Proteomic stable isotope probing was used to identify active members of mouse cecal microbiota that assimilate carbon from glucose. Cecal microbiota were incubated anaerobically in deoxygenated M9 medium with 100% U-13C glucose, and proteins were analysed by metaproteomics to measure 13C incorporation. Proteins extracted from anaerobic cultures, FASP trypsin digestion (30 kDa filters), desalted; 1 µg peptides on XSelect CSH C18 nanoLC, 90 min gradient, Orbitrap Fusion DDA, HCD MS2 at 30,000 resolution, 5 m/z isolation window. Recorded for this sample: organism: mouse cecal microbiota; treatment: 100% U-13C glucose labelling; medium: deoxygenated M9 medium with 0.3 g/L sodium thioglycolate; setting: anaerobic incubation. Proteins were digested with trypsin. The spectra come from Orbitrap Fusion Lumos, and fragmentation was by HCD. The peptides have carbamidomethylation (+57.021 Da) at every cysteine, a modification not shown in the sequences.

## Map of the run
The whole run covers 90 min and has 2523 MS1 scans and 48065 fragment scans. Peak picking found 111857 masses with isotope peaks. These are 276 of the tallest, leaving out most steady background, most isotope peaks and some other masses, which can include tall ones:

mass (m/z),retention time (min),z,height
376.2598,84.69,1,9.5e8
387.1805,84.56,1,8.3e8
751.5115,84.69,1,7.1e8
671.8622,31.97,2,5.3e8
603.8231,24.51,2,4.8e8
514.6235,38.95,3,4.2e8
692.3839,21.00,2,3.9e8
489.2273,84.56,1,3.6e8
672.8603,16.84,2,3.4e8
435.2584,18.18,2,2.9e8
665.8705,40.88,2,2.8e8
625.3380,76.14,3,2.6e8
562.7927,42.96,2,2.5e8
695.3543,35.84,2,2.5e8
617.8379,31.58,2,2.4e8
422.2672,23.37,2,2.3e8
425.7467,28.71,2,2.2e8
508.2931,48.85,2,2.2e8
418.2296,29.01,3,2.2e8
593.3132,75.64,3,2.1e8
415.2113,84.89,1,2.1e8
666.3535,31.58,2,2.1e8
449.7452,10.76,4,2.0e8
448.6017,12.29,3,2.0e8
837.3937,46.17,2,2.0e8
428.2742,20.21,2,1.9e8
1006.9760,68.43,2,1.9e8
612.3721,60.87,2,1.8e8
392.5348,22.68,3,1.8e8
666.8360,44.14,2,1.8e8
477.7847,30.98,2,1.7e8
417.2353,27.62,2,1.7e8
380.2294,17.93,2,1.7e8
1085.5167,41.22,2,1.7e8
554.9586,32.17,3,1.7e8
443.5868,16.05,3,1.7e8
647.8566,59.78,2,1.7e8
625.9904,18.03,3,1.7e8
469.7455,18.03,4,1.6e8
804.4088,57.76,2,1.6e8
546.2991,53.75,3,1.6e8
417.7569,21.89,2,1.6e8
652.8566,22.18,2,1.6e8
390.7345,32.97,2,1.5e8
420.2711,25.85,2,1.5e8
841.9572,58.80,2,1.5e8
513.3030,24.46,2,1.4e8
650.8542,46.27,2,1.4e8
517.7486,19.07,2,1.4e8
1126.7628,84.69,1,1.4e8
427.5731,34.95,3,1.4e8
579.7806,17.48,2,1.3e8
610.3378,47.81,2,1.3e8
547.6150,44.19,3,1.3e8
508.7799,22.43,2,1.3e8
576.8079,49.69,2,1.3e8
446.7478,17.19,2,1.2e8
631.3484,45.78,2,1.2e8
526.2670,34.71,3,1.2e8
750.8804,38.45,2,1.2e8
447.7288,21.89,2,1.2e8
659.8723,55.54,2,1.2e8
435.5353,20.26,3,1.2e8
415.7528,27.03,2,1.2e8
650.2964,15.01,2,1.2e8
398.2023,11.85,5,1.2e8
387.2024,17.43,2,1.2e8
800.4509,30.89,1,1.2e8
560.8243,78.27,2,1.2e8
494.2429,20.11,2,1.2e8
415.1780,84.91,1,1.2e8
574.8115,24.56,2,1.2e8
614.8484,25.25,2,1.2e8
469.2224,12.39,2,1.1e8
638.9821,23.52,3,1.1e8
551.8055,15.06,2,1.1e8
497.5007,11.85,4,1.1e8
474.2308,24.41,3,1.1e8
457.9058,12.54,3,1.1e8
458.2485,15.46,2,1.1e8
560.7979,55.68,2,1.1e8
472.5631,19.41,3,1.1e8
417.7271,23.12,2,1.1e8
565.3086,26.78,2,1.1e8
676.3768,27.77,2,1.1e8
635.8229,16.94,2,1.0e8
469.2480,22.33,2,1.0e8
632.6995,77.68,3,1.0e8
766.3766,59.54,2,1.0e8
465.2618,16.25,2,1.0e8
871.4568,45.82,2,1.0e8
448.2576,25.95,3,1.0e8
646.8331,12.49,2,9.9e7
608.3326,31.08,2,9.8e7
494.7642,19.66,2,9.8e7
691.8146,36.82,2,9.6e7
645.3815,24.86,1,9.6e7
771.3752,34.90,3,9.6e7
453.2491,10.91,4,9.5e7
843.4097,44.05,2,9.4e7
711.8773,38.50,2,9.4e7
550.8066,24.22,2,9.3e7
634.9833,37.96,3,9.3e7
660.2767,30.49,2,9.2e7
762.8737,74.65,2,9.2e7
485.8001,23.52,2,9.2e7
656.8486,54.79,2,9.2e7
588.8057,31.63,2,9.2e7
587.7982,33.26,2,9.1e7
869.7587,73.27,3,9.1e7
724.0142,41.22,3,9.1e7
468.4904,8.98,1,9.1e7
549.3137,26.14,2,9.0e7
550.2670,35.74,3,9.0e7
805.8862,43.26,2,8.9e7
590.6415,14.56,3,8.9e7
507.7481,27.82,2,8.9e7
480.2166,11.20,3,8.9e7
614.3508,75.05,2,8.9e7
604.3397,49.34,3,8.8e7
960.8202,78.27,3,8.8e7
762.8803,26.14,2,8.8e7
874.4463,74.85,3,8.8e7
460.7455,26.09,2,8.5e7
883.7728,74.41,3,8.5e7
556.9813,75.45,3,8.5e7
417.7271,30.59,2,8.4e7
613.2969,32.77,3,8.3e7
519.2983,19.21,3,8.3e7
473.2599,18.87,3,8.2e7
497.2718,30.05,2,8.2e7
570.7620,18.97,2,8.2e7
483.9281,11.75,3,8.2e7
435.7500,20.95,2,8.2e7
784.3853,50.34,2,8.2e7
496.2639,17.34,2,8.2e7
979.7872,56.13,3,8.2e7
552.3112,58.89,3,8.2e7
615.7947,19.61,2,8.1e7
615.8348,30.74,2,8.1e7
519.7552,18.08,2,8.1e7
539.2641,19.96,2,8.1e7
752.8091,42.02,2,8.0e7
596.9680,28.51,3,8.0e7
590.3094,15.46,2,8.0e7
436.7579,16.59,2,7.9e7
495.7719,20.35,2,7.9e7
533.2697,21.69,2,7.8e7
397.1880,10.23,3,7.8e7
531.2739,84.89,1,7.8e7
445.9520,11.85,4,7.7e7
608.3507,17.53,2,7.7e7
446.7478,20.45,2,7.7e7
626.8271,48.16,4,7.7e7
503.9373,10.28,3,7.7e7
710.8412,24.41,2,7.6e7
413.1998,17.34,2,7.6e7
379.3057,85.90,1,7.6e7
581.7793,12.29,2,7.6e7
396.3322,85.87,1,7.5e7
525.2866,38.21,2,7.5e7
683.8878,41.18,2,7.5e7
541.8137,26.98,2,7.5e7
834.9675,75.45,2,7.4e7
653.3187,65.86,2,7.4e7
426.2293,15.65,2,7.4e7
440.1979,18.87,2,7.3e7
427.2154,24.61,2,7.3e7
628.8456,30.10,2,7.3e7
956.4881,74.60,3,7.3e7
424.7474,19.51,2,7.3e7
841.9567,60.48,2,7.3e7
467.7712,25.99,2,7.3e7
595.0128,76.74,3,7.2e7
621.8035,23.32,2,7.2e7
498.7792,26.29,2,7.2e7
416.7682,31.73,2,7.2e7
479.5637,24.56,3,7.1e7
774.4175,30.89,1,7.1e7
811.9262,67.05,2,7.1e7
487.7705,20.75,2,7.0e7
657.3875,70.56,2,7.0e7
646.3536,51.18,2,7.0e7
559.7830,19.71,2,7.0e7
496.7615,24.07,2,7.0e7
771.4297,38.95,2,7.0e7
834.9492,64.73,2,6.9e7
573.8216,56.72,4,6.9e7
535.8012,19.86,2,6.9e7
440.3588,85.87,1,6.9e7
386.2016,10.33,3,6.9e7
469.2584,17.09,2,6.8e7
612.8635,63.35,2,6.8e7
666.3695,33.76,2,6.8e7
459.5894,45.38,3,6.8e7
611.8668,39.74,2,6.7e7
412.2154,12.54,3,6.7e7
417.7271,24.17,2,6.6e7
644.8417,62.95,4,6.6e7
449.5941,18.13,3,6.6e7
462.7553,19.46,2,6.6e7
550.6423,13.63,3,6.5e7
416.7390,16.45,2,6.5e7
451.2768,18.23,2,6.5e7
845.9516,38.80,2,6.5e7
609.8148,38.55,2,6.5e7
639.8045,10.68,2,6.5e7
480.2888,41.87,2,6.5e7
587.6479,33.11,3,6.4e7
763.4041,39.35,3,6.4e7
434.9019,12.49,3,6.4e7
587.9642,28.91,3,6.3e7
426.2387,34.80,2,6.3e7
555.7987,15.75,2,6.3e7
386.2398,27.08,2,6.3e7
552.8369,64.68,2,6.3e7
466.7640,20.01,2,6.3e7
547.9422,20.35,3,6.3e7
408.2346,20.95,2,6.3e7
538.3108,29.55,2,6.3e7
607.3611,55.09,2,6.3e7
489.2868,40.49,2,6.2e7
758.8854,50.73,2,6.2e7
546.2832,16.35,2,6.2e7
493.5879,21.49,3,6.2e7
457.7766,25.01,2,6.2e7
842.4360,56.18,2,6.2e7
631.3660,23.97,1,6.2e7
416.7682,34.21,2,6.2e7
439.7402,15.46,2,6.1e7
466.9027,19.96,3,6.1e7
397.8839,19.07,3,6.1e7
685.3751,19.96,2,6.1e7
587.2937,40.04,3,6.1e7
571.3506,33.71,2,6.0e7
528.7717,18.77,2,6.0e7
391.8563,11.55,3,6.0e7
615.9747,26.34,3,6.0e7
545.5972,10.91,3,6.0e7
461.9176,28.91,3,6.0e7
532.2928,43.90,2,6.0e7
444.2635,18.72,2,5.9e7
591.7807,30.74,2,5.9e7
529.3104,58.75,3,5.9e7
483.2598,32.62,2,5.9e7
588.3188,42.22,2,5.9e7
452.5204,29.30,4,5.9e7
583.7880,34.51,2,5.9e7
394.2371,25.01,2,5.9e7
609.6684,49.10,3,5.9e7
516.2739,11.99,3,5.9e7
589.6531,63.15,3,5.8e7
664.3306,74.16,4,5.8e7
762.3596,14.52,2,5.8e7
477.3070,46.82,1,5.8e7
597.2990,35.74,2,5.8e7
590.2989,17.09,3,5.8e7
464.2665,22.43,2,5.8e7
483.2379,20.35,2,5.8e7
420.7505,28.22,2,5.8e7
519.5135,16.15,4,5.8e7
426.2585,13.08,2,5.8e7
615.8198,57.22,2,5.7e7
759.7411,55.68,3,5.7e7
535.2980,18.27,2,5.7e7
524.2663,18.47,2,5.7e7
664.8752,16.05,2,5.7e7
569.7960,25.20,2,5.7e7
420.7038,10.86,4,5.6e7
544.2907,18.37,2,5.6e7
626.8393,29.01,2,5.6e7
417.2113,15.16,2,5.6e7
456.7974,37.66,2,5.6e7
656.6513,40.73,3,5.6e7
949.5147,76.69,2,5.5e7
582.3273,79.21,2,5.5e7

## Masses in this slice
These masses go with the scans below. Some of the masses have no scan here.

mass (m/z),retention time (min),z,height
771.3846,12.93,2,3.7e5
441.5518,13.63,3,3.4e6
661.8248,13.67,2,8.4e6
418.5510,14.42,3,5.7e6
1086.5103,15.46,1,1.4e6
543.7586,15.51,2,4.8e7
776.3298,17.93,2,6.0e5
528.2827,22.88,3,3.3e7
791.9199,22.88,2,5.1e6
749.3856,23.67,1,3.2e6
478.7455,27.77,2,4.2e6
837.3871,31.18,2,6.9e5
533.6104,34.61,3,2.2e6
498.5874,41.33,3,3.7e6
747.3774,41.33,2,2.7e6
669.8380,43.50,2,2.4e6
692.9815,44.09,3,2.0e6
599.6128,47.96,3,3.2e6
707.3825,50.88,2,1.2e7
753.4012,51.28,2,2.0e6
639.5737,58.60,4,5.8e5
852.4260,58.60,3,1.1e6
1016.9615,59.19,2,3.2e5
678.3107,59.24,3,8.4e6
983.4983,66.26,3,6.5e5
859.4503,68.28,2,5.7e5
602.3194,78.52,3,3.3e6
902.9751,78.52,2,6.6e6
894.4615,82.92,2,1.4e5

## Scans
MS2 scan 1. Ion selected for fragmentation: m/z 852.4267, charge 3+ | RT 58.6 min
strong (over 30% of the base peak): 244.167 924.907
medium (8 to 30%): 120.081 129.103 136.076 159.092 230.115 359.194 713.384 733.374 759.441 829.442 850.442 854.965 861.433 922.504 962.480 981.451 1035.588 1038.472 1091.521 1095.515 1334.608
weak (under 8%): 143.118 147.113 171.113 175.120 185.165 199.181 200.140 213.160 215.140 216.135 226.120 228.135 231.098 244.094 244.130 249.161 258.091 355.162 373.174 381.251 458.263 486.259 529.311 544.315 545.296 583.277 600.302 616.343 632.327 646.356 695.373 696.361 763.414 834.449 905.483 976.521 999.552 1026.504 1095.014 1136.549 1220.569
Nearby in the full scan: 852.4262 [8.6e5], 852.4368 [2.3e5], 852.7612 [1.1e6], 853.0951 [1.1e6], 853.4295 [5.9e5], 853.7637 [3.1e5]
Matches:
* YSKPVALYLWNEETQTSSVDPK 99%
Annotation: y1 (147.113), y2 (244.167), y3 (359.194), y4 (458.263), y5 (545.296), y6 (632.327), y7 (733.374), y8 (861.433), y9 (962.480), y10 (1091.521), y11 (1220.569), y12 (1334.608), b6 (646.356), b7 (759.441), b8 (922.504), b9 (1035.588), y1-H2O (129.103), b4-NH3++ (230.115), b8-NH3 (905.483), VA-CO internal (143.118), VA internal (171.113), SK internal (216.135), ET internal (231.098), NE internal (244.094), PVAL internal (381.251), PVALY internal (544.315), immonium Y (136.076), immonium W (159.092)

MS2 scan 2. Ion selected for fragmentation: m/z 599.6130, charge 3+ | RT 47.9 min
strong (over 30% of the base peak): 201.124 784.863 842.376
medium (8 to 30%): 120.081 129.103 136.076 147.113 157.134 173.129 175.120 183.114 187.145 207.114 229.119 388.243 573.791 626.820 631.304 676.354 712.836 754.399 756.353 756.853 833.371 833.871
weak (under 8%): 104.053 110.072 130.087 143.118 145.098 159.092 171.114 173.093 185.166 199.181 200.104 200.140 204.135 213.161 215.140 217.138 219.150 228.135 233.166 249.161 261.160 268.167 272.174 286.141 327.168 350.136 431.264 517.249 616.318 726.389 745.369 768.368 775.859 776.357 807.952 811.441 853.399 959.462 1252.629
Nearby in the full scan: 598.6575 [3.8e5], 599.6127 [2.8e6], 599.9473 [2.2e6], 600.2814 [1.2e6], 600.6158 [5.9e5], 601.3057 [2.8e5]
Matches:
* LDGSYDLYFYGDGRR 99%
Annotation: y1 (175.120), y3 (388.243), y8++ (517.249), y9++ (573.791), y10++ (631.304), y11++ (712.836), y12++ (756.353), y13++ (784.863), y14++ (842.376), b2 (229.119), b3 (286.141), y7-NH3 (853.399), y13-H2O++ (775.859), y13-NH3++ (776.357), y14-H2O++ (833.371), y14-NH3++ (833.871), a2 (201.124), immonium F (120.081), immonium Y (136.076), y12++ 13C (756.853)

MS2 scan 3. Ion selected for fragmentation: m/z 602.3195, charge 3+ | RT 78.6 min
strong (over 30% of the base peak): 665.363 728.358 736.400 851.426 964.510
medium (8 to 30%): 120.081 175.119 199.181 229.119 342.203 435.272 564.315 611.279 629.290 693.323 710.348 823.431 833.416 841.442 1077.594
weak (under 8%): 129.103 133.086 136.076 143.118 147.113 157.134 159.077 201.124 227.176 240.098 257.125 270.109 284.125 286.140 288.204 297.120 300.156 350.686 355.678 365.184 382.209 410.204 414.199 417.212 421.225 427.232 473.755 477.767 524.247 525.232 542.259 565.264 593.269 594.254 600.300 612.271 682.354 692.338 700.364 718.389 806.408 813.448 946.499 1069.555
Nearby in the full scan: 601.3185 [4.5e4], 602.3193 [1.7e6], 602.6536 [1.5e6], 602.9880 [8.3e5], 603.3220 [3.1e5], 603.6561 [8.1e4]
Matches:
* QQGLDSVLLDATEFIR 99%
Annotation: y1 (175.119), y2 (288.204), y3 (435.272), y4 (564.315), y5 (665.363), y6 (736.400), y7 (851.426), y8 (964.510), y9 (1077.594), b2 (257.125), b4 (427.232), b5 (542.259), b6 (629.290), b7 (728.358), b8 (841.442), b10 (1069.555), y6-H2O (718.389), y7-H2O (833.416), y7-H2O++ (417.212), y8-H2O (946.499), y8-H2O++ (473.755), b2-NH3 (240.098), b3-NH3 (297.120), b4-NH3 (410.204), b5-H2O (524.247), b5-NH3 (525.232), b6-H2O (611.279), b7-H2O (710.348), b8-H2O (823.431), a7 (700.364), a8 (813.448), LL-CO internal (199.181), LD-CO internal (201.124), LL internal (227.176), LD internal (229.119), GLD internal (286.140), LDA internal (300.156), LLD internal (342.203), QGLD internal (414.199), immonium F (120.081)

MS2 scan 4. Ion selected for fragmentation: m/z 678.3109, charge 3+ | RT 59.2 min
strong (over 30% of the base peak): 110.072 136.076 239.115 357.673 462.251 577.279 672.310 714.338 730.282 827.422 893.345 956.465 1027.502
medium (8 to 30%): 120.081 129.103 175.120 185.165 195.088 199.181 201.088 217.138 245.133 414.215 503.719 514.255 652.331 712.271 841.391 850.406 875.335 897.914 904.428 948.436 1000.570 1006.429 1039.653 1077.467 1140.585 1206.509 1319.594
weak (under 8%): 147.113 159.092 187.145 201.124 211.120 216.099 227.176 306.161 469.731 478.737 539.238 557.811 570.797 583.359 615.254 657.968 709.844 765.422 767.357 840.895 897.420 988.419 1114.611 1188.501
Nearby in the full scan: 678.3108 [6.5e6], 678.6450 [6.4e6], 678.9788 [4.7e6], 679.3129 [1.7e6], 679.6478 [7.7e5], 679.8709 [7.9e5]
Matches:
* HTNFDDYIAELHDGVMR 99%
Annotation: y1 (175.120), y2 (306.161), y4 (462.251), y5 (577.279), y6 (714.338), y6++ (357.673), y7 (827.422), y7++ (414.215), y8 (956.465), y8++ (478.737), y9 (1027.502), y9++ (514.255), y10 (1140.585), y10++ (570.797), y11++ (652.331), y12++ (709.844), y13++ (767.357), y14++ (840.895), y15++ (897.914), y16++ (948.436), b2 (239.115), b5 (615.254), b6 (730.282), b7 (893.345), b8 (1006.429), b8++ (503.719), b9 (1077.467), b9++ (539.238), b10 (1206.509), b11 (1319.594), y8-H2O++ (469.731), b6-H2O (712.271), b7-H2O (875.335), b8-H2O (988.419), b10-H2O (1188.501), a2 (211.120), prec-H2O+++ (672.310), AE internal (201.088), TN internal (216.099), immonium H (110.072), immonium F (120.081), immonium Y (136.076), y14++ 13C (841.391)

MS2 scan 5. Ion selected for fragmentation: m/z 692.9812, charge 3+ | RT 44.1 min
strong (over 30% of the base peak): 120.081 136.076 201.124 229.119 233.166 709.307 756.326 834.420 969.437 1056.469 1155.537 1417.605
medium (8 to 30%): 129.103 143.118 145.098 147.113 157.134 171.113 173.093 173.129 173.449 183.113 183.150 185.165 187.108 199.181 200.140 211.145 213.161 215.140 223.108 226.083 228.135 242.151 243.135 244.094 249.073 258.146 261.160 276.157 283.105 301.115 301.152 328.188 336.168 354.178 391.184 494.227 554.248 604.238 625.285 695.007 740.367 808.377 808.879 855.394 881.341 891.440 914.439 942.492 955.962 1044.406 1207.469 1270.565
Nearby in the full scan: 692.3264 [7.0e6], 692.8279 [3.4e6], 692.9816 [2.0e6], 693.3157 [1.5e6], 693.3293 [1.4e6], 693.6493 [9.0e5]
Matches:
* FIENGVPIYYYNCHCK 90%
Annotation: y1 (147.113), y4 (604.238), y6 (881.341), y7 (1044.406), y8 (1207.469), y10 (1417.605), y10++ (709.307), b2 (261.160), y1-H2O (129.103), b7-NH3 (740.367), a2 (233.166), ENG-H2O internal (283.105), ENG internal (301.115), immonium F (120.081), immonium Y (136.076)
Further peaks fit a co-eluting peptide: IDVSNVMAYDEK [z=2] - b2 (229.119), y2 (276.157), b3 (328.188), y3 (391.184), y4 (554.248), y5 (625.285), y6 (756.326), y7 (855.394), y8 (969.437), y9 (1056.469), y10 (1155.537), y11 (1270.565)

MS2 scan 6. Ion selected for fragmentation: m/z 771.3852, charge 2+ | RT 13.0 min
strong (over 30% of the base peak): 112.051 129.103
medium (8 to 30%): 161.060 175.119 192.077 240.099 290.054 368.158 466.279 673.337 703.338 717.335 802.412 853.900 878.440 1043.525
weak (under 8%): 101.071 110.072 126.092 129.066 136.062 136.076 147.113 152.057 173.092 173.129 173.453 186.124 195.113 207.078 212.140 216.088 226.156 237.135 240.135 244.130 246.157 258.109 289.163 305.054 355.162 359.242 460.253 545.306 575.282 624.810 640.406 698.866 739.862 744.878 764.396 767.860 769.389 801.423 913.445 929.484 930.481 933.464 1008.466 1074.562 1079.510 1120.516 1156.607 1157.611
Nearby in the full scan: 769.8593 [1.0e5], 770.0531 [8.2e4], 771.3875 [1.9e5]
Matches:
* EQQLNQQQGEIAR 99%
Annotation: y1 (175.119), y2 (246.157), y3 (359.242), y5 (545.306), y7 (801.423), y8 (929.484), y9 (1043.525), y10 (1156.607), b2 (258.109), b2-H2O (240.099), b3-H2O (368.158), immonium Q (101.071), y8 13C (930.481), y10 13C (1157.611)

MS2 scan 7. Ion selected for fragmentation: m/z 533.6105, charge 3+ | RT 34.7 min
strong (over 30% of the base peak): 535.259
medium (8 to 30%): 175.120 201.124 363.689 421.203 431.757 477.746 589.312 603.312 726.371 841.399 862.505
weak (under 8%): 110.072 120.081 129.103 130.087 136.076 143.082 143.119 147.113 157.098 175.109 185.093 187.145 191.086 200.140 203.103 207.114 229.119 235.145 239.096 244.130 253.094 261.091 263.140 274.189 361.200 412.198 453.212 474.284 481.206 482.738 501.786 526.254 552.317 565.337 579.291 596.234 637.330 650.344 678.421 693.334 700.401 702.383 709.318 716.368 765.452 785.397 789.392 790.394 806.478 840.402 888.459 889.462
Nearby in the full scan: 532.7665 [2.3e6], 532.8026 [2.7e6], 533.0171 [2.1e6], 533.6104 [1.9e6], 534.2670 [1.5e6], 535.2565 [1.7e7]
Matches:
* EGLPLHSSPEYTLR 60%
Annotation: y1 (175.120), y4 (552.317), y11++ (650.344), b7-H2O (716.368), immonium H (110.072), immonium Y (136.076)
Further peaks fit a co-eluting peptide: TTPSIVAFTK [z=2] - y1 (147.113), b2 (203.103), y5 (565.337), y6 (678.421), y7 (765.452), y8 (862.505)

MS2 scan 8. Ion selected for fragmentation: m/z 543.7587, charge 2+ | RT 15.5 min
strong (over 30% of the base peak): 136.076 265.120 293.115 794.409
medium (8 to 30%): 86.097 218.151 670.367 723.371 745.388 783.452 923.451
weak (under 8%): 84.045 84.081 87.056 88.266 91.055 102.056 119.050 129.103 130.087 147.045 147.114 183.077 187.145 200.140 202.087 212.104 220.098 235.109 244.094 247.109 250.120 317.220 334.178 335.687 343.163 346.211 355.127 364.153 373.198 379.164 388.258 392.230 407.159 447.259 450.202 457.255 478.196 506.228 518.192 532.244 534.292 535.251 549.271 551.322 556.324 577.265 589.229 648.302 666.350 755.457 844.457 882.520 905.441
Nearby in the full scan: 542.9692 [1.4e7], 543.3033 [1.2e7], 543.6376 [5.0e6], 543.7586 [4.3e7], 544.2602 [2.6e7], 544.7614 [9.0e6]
Matches:
* YEAGDYAVAK 99%
Annotation: y1 (147.114), y2 (218.151), y3 (317.220), y4 (388.258), y5 (551.322), y6 (666.350), y7 (723.371), y8 (794.409), y9 (923.451), b2 (293.115), b3 (364.153), y1-H2O (129.103), y1-NH3 (130.087), y2-H2O (200.140), y5-NH3 (534.292), y9-H2O (905.441), b5-H2O (518.192), a2 (265.120), prec-NH3++ (535.251), YA internal (235.109), AGD internal (244.094), YAV internal (334.178), AGDY internal (407.159), immonium E-H2O (84.045), immonium K-NH3 (84.081), immonium E (102.056), immonium Y (136.076)
Further peaks fit a co-eluting peptide: SRAAAVNIVPNSTGAAK [z=3] - y4 (346.211), y5 (447.259), b5 (457.255), b6 (556.324), b7 (670.367), y8 (745.388), b8 (783.452), y9 (844.457), b9 (882.520)

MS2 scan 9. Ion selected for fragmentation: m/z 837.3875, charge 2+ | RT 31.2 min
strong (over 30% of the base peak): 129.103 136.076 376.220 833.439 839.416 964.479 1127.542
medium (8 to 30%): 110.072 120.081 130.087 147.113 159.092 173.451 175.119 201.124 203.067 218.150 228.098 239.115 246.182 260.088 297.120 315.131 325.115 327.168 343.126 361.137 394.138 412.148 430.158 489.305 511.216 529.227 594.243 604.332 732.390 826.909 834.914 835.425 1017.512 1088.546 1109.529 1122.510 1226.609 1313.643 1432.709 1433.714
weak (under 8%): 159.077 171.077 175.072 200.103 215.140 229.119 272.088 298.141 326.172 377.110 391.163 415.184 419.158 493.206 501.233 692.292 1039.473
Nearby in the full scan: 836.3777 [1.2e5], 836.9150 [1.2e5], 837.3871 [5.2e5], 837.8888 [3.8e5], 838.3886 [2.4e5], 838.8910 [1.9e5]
Matches:
* SDGTSVYMTQDIGTAK 99%
Annotation: y1 (147.113), y2 (218.150), y4 (376.220), y5 (489.305), y6 (604.332), y7 (732.390), y8 (833.439), y9 (964.479), y10 (1127.542), y11 (1226.609), y12 (1313.643), b2 (203.067), b3 (260.088), b4 (361.137), y1-H2O (129.103), y1-NH3 (130.087), y2-NH3 (201.124), y10-H2O (1109.529), b4-H2O (343.126), b5-H2O (430.158), b6-H2O (529.227), b7-H2O (692.292), a2 (175.072), GT internal (159.077), DI internal (229.119), immonium Y (136.076)

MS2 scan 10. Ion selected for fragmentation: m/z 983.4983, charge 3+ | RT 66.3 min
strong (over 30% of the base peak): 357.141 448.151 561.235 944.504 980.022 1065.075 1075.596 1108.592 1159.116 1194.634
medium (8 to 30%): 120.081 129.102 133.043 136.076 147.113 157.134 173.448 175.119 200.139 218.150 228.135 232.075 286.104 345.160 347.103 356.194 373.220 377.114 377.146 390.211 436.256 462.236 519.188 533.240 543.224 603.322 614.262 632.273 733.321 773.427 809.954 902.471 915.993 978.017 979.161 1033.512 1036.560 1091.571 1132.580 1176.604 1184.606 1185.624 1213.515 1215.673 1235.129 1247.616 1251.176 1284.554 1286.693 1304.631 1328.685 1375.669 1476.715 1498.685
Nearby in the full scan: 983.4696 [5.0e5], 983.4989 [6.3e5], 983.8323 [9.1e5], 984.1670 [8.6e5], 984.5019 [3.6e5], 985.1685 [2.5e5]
Matches:
* TDCAIATSGIAGPDGGTSLKPVGTVWFAAK 99%
Annotation: y1 (147.113), y2 (218.150), y4 (436.256), y10 (1075.596), y16++ (809.954), y18++ (915.993), y19++ (944.504), y20++ (980.022), y21++ (1036.560), y22++ (1065.075), y23++ (1108.592), y24++ (1159.116), y25++ (1194.634), y26++ (1251.176), y27++ (1286.693), b3 (377.114), b4 (448.151), b5 (561.235), b6 (632.273), b7 (733.321), y1-H2O (129.102), y2-H2O (200.139), y25-H2O++ (1185.624), b5-H2O (543.224), b6-H2O (614.262), a5 (533.240), CA internal (232.075), CAI internal (345.160), DCA internal (347.103), immonium F (120.081), immonium C(cam) (133.043)

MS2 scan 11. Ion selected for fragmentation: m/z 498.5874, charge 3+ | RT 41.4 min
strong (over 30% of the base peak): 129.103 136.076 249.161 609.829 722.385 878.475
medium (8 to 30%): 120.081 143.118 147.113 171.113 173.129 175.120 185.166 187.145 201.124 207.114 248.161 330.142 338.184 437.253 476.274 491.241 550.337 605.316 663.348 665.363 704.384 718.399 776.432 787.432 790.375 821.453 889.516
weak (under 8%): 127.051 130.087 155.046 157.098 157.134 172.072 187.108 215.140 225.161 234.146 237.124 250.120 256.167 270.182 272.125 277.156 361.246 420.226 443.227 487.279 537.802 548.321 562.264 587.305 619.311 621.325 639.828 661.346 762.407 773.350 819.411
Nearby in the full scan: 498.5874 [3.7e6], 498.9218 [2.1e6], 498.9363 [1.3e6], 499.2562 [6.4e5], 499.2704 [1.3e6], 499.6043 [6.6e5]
Matches:
* GNFKDIDVEDLTK 99%
Annotation: y1 (147.113), y2 (248.161), y3 (361.246), y4 (476.274), y5 (605.316), y6 (704.384), y7 (819.411), b2 (172.072), b5 (562.264), b7 (790.375), y1-H2O (129.103), y1-NH3 (130.087), y5-H2O (587.305), b2-NH3 (155.046), b7-NH3 (773.350), immonium F (120.081)

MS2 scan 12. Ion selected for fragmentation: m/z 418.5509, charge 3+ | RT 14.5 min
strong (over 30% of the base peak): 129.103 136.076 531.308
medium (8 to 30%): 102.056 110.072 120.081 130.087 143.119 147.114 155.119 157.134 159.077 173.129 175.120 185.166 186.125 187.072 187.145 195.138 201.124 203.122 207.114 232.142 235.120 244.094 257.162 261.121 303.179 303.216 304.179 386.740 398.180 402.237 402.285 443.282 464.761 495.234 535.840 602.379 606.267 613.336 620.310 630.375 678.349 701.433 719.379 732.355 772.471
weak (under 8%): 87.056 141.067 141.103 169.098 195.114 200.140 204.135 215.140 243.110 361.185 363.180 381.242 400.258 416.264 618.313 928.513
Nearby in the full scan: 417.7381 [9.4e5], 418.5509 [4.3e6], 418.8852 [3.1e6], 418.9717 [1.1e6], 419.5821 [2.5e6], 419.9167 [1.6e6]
Matches: not identified

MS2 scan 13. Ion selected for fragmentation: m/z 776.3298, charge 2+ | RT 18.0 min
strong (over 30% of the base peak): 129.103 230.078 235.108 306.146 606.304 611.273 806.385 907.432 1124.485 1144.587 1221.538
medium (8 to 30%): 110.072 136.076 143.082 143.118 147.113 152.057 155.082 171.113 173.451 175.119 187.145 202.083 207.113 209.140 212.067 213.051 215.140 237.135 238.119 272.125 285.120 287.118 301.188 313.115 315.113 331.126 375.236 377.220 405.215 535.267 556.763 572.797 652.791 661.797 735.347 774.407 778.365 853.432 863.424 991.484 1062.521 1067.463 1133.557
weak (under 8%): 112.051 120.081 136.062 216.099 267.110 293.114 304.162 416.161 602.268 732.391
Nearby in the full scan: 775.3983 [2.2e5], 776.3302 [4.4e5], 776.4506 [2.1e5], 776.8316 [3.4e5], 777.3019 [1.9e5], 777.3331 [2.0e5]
Matches:
* DNTPGCTAEACSLR 99%
Annotation: y1 (175.119), y3 (375.236), y4 (535.267), y5 (606.304), y6 (735.347), y7 (806.385), y8 (907.432), y9 (1067.463), y10 (1124.485), y11 (1221.538), y11++ (611.273), y12++ (661.797), b2 (230.078), b3 (331.126), y11-H2O++ (602.268), y12-H2O++ (652.791), b2-H2O (212.067), b2-NH3 (213.051), b3-H2O (313.115), a2 (202.083), PG internal (155.082), NT internal (216.099), AEA internal (272.125), PGC internal (315.113), TPGC internal (416.161)

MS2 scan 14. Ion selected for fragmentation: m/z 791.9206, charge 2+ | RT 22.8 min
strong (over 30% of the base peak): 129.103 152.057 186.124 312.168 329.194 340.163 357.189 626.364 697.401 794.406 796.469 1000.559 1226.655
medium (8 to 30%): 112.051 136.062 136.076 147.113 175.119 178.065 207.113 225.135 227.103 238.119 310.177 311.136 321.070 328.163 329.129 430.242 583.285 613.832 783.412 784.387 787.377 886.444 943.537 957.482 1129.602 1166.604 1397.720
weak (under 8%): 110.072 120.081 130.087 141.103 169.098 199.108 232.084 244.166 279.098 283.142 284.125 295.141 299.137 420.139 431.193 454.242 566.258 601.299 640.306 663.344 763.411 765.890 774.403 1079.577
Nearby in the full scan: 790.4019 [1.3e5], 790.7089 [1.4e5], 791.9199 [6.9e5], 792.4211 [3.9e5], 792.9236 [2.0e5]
Matches:
* GKGNPEGFVAPVTPGR 99%
Annotation: y1 (175.119), y3 (329.194), y4 (430.242), y6 (626.364), y7 (697.401), y8 (796.469), y9 (943.537), y10 (1000.559), y11 (1129.602), y12 (1226.655), y12++ (613.832), y14 (1397.720), y15++ (763.411), b2 (186.124), b4 (357.189), b5 (454.242), b6 (583.285), b7 (640.306), b8 (787.377), b9 (886.444), b10 (957.482), y3-NH3 (312.168), b2-NH3 (169.098), b3-H2O (225.135), b4-NH3 (340.163), b6-NH3 (566.258), prec-NH3++ (783.412), TP internal (199.108), PE internal (227.103), PEG internal (284.125), PEGF internal (431.193), PEGFVA internal (601.299), immonium F (120.081)

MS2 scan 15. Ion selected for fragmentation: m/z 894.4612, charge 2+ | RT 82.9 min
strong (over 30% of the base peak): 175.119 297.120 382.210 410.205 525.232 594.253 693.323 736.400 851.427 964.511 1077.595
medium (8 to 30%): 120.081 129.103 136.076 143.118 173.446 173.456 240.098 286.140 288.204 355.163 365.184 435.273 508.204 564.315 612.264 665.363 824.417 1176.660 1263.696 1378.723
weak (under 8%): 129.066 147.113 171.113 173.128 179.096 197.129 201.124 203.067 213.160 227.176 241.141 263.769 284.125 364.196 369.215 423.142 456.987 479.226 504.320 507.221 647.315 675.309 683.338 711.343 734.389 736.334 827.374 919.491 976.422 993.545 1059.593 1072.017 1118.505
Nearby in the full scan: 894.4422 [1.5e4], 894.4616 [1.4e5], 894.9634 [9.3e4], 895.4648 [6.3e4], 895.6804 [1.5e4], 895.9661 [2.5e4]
Relative to scan 3, this peptide measures about 17.03 Da lighter. The peaks in common include that scan's y2, y3, y4, y5, y6, y7, y8 and y9. Shifted by that mass: that scan's b2 to 240.098, b4 to 410.205, b5 to 525.232, b6 to 612.264, b8 to 824.417.
Matches:
* (pyro)-QQGLDSVLLDATEFIR 99%
Annotation: y1 (175.119), y2 (288.204), y3 (435.273), y4 (564.315), y5 (665.363), y6 (736.400), y7 (851.427), y8 (964.511), y9 (1077.595), y10 (1176.660), y11 (1263.696), y12 (1378.723), b2 (240.098), b3 (297.120), b4 (410.205), b5 (525.232), b6 (612.264), b8 (824.417), y9-H2O (1059.593), b5-H2O (507.221), b5-NH3 (508.204), b6-H2O (594.253), b7-H2O (693.323), b9-H2O (919.491), a4 (382.210), GL-CO internal (143.118), GL internal (171.113), DS internal (203.067), VL internal (213.160), LL internal (227.176), GLD internal (286.140), immonium F (120.081)

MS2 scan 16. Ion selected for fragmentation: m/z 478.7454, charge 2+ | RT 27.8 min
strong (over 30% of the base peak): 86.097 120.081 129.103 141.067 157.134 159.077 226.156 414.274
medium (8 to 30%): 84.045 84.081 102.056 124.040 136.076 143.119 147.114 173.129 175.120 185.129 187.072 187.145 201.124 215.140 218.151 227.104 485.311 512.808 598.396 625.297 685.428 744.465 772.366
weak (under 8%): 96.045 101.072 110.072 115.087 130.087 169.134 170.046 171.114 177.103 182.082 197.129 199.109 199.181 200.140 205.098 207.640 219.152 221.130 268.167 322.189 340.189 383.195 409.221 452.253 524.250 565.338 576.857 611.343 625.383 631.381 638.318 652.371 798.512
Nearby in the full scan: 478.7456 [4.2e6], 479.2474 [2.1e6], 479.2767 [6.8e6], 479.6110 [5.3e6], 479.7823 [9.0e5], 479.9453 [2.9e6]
Matches:
* AIFTDAYR 75%
Annotation: y1 (175.120), y3 (409.221), y4 (524.250), y5 (625.297), y6 (772.366), b2 (185.129), a2 (157.134), immonium L/I (86.097), immonium F (120.081), immonium Y (136.076)
Further peaks fit a co-eluting peptide: GEPKPELSLAPVAK [z=3] - y1 (147.114), b2 (187.072), y2 (218.151), y4 (414.274), y5 (485.311), y6 (598.396), b6 (638.318), y7 (685.428), y8 (798.512)

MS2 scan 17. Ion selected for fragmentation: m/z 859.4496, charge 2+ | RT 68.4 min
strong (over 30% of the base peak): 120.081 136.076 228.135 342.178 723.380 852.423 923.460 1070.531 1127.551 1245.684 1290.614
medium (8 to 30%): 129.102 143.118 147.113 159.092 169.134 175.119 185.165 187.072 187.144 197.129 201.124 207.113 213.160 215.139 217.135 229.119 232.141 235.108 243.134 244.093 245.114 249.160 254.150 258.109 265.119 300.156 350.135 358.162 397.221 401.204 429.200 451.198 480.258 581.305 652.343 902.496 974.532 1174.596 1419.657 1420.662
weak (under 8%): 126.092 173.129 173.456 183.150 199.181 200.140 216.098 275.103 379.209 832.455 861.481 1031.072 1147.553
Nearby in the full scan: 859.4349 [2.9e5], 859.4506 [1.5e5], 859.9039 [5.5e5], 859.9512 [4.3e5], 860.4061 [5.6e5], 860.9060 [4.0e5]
Matches:
* LNNMPFVAESLVVER 90%
Annotation: y1 (175.119), y8 (902.496), y11 (1245.684), b2 (228.135), b3 (342.178), a2 (200.140), immonium F (120.081)

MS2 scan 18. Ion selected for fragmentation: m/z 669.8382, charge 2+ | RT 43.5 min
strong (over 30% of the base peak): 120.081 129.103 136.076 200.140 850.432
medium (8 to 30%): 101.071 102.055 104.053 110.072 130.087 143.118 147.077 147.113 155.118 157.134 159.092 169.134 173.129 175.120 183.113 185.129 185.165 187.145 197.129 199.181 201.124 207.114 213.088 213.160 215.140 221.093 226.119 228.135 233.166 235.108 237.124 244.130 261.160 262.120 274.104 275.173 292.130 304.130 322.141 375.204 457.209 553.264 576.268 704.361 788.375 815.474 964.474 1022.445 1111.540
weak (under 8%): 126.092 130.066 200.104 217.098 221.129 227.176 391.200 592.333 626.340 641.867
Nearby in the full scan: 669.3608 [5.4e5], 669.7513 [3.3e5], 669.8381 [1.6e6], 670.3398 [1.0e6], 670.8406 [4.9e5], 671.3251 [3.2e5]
Matches:
* NLFNPSIYDKQ 99%
Annotation: y1 (147.077), y2 (275.173), y4 (553.264), y7 (850.432), y8 (964.474), y9 (1111.540), b2 (228.135), b3 (375.204), a2 (200.140), PSIYD internal (576.268), PSIYDK internal (704.361), immonium Q (101.071), immonium F (120.081), immonium Y (136.076)

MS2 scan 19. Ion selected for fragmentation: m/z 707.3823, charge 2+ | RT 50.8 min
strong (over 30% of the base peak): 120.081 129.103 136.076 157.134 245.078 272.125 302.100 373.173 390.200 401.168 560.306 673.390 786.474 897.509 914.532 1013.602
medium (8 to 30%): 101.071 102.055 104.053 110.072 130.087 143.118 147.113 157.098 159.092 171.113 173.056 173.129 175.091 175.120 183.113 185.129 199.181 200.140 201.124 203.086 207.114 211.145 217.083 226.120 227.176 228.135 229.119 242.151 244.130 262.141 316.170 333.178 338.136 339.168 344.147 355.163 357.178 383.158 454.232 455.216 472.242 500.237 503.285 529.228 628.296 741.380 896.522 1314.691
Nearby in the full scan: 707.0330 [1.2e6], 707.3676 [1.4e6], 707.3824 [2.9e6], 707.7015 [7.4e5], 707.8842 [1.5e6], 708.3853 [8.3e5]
Matches:
* VGDEVQILGLGADK 99%
Annotation: y1 (147.113), y2 (262.141), y3 (333.178), y4 (390.200), y5 (503.285), y6 (560.306), y7 (673.390), y8 (786.474), y9 (914.532), y10 (1013.602), y13 (1314.691), b2 (157.098), b3 (272.125), b4 (401.168), b5 (500.237), b6 (628.296), b7 (741.380), y1-NH3 (130.087), y4-NH3 (373.173), y9-H2O (896.522), y9-NH3 (897.509), b4-H2O (383.158), a2 (129.103), a3 (244.130), a5 (472.242), LG-CO internal (143.118), LG internal (171.113), GD internal (173.056), IL-CO internal (199.181), VQ-CO internal (200.140), EV-CO internal (201.124), DE-CO internal (217.083), IL internal (227.176), VQ internal (228.135), EV internal (229.119), QI internal (242.151), DE internal (245.078), GDE internal (302.100), EVQ-H2O internal (339.168), DEV internal (344.147), EVQ internal (357.178), immonium Q (101.071), immonium E (102.055)

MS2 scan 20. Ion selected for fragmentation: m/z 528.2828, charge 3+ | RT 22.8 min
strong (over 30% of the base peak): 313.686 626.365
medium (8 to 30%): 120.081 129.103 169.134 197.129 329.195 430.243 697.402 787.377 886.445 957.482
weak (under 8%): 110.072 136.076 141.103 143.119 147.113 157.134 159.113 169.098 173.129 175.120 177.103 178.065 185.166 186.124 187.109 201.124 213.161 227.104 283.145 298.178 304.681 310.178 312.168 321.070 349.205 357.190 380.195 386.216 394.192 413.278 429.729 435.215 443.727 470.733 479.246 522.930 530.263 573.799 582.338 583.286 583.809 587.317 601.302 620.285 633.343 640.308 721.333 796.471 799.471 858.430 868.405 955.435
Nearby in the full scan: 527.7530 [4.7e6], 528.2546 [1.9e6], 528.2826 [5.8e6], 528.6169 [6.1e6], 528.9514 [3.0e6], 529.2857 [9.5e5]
The same neutral mass as scan 14, in a different charge state and at about the same time. Recurring here: scan 14's b9, b10, y1, y3, y4, y6, y7 and y8.
Matches:
* GKGNPEGFVAPVTPGR 99%
Annotation: y1 (175.120), y3 (329.195), y4 (430.243), y6 (626.365), y6++ (313.686), y7 (697.402), y7++ (349.205), y8 (796.471), b2 (186.124), b4 (357.190), b6 (583.286), b7 (640.308), b8 (787.377), b8++ (394.192), b9 (886.445), b9++ (443.727), b10 (957.482), b10++ (479.246), y3-NH3 (312.168), y6-H2O++ (304.681), b2-NH3 (169.098), b6-H2O++ (283.145), b9-NH3++ (435.215), b10-NH3++ (470.733), PV-CO internal (169.134), VT-CO internal (173.129), PV internal (197.129), VT internal (201.124), PE internal (227.104), PVT internal (298.178), PEGFV internal (530.263), PEGFVA internal (601.302), immonium F (120.081)
Further peaks fit a co-eluting peptide: VSFTADQMR [z=2] - b2 (187.109), y5 (620.285), y6 (721.333), y7 (868.405), y8 (955.435)

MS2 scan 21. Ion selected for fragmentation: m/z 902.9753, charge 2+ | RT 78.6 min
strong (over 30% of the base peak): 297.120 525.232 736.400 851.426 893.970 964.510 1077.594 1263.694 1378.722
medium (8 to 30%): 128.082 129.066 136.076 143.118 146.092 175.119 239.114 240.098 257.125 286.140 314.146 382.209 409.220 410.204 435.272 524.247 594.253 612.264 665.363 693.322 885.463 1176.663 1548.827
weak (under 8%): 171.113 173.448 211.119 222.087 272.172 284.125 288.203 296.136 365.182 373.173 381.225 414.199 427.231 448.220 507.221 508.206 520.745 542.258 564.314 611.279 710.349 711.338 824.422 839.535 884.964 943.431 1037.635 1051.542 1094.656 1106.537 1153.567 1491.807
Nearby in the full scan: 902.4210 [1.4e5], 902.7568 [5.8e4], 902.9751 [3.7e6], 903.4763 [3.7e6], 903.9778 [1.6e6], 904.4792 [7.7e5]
Same neutral mass as scan 3, in a different charge state and at about the same time. Recurring here: scan 3's y2, y3, y4, y5, y6, y7, y8 and y9.
Matches:
* QQGLDSVLLDATEFIR 99%
Annotation: y1 (175.119), y2 (288.203), y3 (435.272), y4 (564.314), y5 (665.363), y6 (736.400), y7 (851.426), y8 (964.510), y9 (1077.594), y10 (1176.663), y11 (1263.694), y12 (1378.722), y13 (1491.807), y14 (1548.827), b2 (257.125), b3 (314.146), b4 (427.231), b5 (542.258), b2-H2O (239.114), b2-NH3 (240.098), b3-H2O (296.136), b3-NH3 (297.120), b4-H2O (409.220), b4-NH3 (410.204), b5-H2O (524.247), b5-NH3 (525.232), b6-H2O (611.279), b6-NH3 (612.264), b7-H2O (710.349), b7-NH3 (711.338), b8-NH3 (824.422), b10-H2O (1051.542), prec-H2O++ (893.970), GL-CO internal (143.118), GL internal (171.113), GLD internal (286.140), GLDS internal (373.173), QGLD internal (414.199)

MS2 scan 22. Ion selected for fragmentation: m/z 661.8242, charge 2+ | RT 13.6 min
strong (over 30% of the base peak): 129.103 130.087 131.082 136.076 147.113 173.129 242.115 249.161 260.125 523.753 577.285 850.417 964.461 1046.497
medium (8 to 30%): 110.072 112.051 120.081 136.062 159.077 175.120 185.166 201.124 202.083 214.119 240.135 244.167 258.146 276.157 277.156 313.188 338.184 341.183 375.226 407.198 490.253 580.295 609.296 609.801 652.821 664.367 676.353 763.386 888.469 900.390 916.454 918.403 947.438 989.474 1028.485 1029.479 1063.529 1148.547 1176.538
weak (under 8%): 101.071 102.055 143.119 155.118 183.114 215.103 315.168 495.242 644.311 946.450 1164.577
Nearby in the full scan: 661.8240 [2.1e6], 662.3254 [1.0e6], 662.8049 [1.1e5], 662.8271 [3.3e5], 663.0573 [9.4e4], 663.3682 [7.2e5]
Matches:
* SATVNSSVSDVEK 99%
Annotation: y1 (147.113), y2 (276.157), y3 (375.226), y4 (490.253), y5 (577.285), y6 (676.353), y7 (763.386), y8 (850.417), y9 (964.461), y10 (1063.529), y11 (1164.577), b2 (159.077), b3 (260.125), b12 (1176.538), y1-H2O (129.103), y1-NH3 (130.087), y2-H2O (258.146), y9-H2O (946.450), y9-NH3 (947.438), y10-NH3 (1046.497), y10-NH3++ (523.753), y12-NH3++ (609.801), b3-H2O (242.115), b4-H2O (341.183), b11-H2O (1029.479), a2 (131.082), a12 (1148.547), prec-H2O++ (652.821), TV-CO internal (173.129), TV-H2O internal (183.114), TV internal (201.124), NS internal (202.083), VN internal (214.119), DV internal (215.103), TVN internal (315.168), immonium E (102.055)

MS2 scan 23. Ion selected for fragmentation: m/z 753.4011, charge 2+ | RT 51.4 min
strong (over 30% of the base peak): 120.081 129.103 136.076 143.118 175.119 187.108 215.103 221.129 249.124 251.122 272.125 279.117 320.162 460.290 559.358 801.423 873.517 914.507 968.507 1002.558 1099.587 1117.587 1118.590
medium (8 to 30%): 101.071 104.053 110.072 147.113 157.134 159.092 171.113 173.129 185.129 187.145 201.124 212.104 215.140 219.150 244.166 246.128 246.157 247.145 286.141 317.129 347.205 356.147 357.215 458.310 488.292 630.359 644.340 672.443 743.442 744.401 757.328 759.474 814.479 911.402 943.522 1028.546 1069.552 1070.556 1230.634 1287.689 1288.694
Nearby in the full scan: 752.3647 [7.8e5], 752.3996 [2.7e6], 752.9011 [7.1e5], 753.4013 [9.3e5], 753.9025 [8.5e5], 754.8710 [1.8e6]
Matches:
* VFTSQEAAVDGILR 90%
Annotation: y1 (175.119), y4 (458.310), y7 (743.442), y8 (814.479), y9 (943.522), b2 (247.145), a2 (219.150), prec-H2O++ (744.401), immonium Q (101.071), immonium F (120.081)

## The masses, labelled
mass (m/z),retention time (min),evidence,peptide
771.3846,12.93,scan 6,EQQLNQQQGEIAR
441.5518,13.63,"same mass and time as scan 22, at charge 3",SATVNSSVSDVEK
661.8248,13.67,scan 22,SATVNSSVSDVEK
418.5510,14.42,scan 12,not assigned
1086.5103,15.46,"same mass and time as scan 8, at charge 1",YEAGDYAVAK
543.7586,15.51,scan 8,YEAGDYAVAK
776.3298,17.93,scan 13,DNTPGCTAEACSLR
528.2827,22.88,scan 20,GKGNPEGFVAPVTPGR
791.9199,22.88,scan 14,GKGNPEGFVAPVTPGR
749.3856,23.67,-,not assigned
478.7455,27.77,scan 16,AIFTDAYR (uncertain)
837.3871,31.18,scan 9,SDGTSVYMTQDIGTAK
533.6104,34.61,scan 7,EGLPLHSSPEYTLR (uncertain)
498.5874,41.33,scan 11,GNFKDIDVEDLTK
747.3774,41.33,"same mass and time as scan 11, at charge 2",GNFKDIDVEDLTK
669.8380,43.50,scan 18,NLFNPSIYDKQ
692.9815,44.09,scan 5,FIENGVPIYYYNCHCK
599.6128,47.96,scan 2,LDGSYDLYFYGDGRR
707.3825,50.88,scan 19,VGDEVQILGLGADK
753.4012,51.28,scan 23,VFTSQEAAVDGILR
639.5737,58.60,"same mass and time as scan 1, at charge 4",YSKPVALYLWNEETQTSSVDPK
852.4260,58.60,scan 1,YSKPVALYLWNEETQTSSVDPK
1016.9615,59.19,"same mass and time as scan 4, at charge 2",HTNFDDYIAELHDGVMR
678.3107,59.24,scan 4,HTNFDDYIAELHDGVMR
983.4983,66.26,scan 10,TDCAIATSGIAGPDGGTSLKPVGTVWFAAK
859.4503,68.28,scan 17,LNNMPFVAESLVVER
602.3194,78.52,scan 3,QQGLDSVLLDATEFIR
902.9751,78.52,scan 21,QQGLDSVLLDATEFIR
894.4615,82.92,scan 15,(pyro)-QQGLDSVLLDATEFIR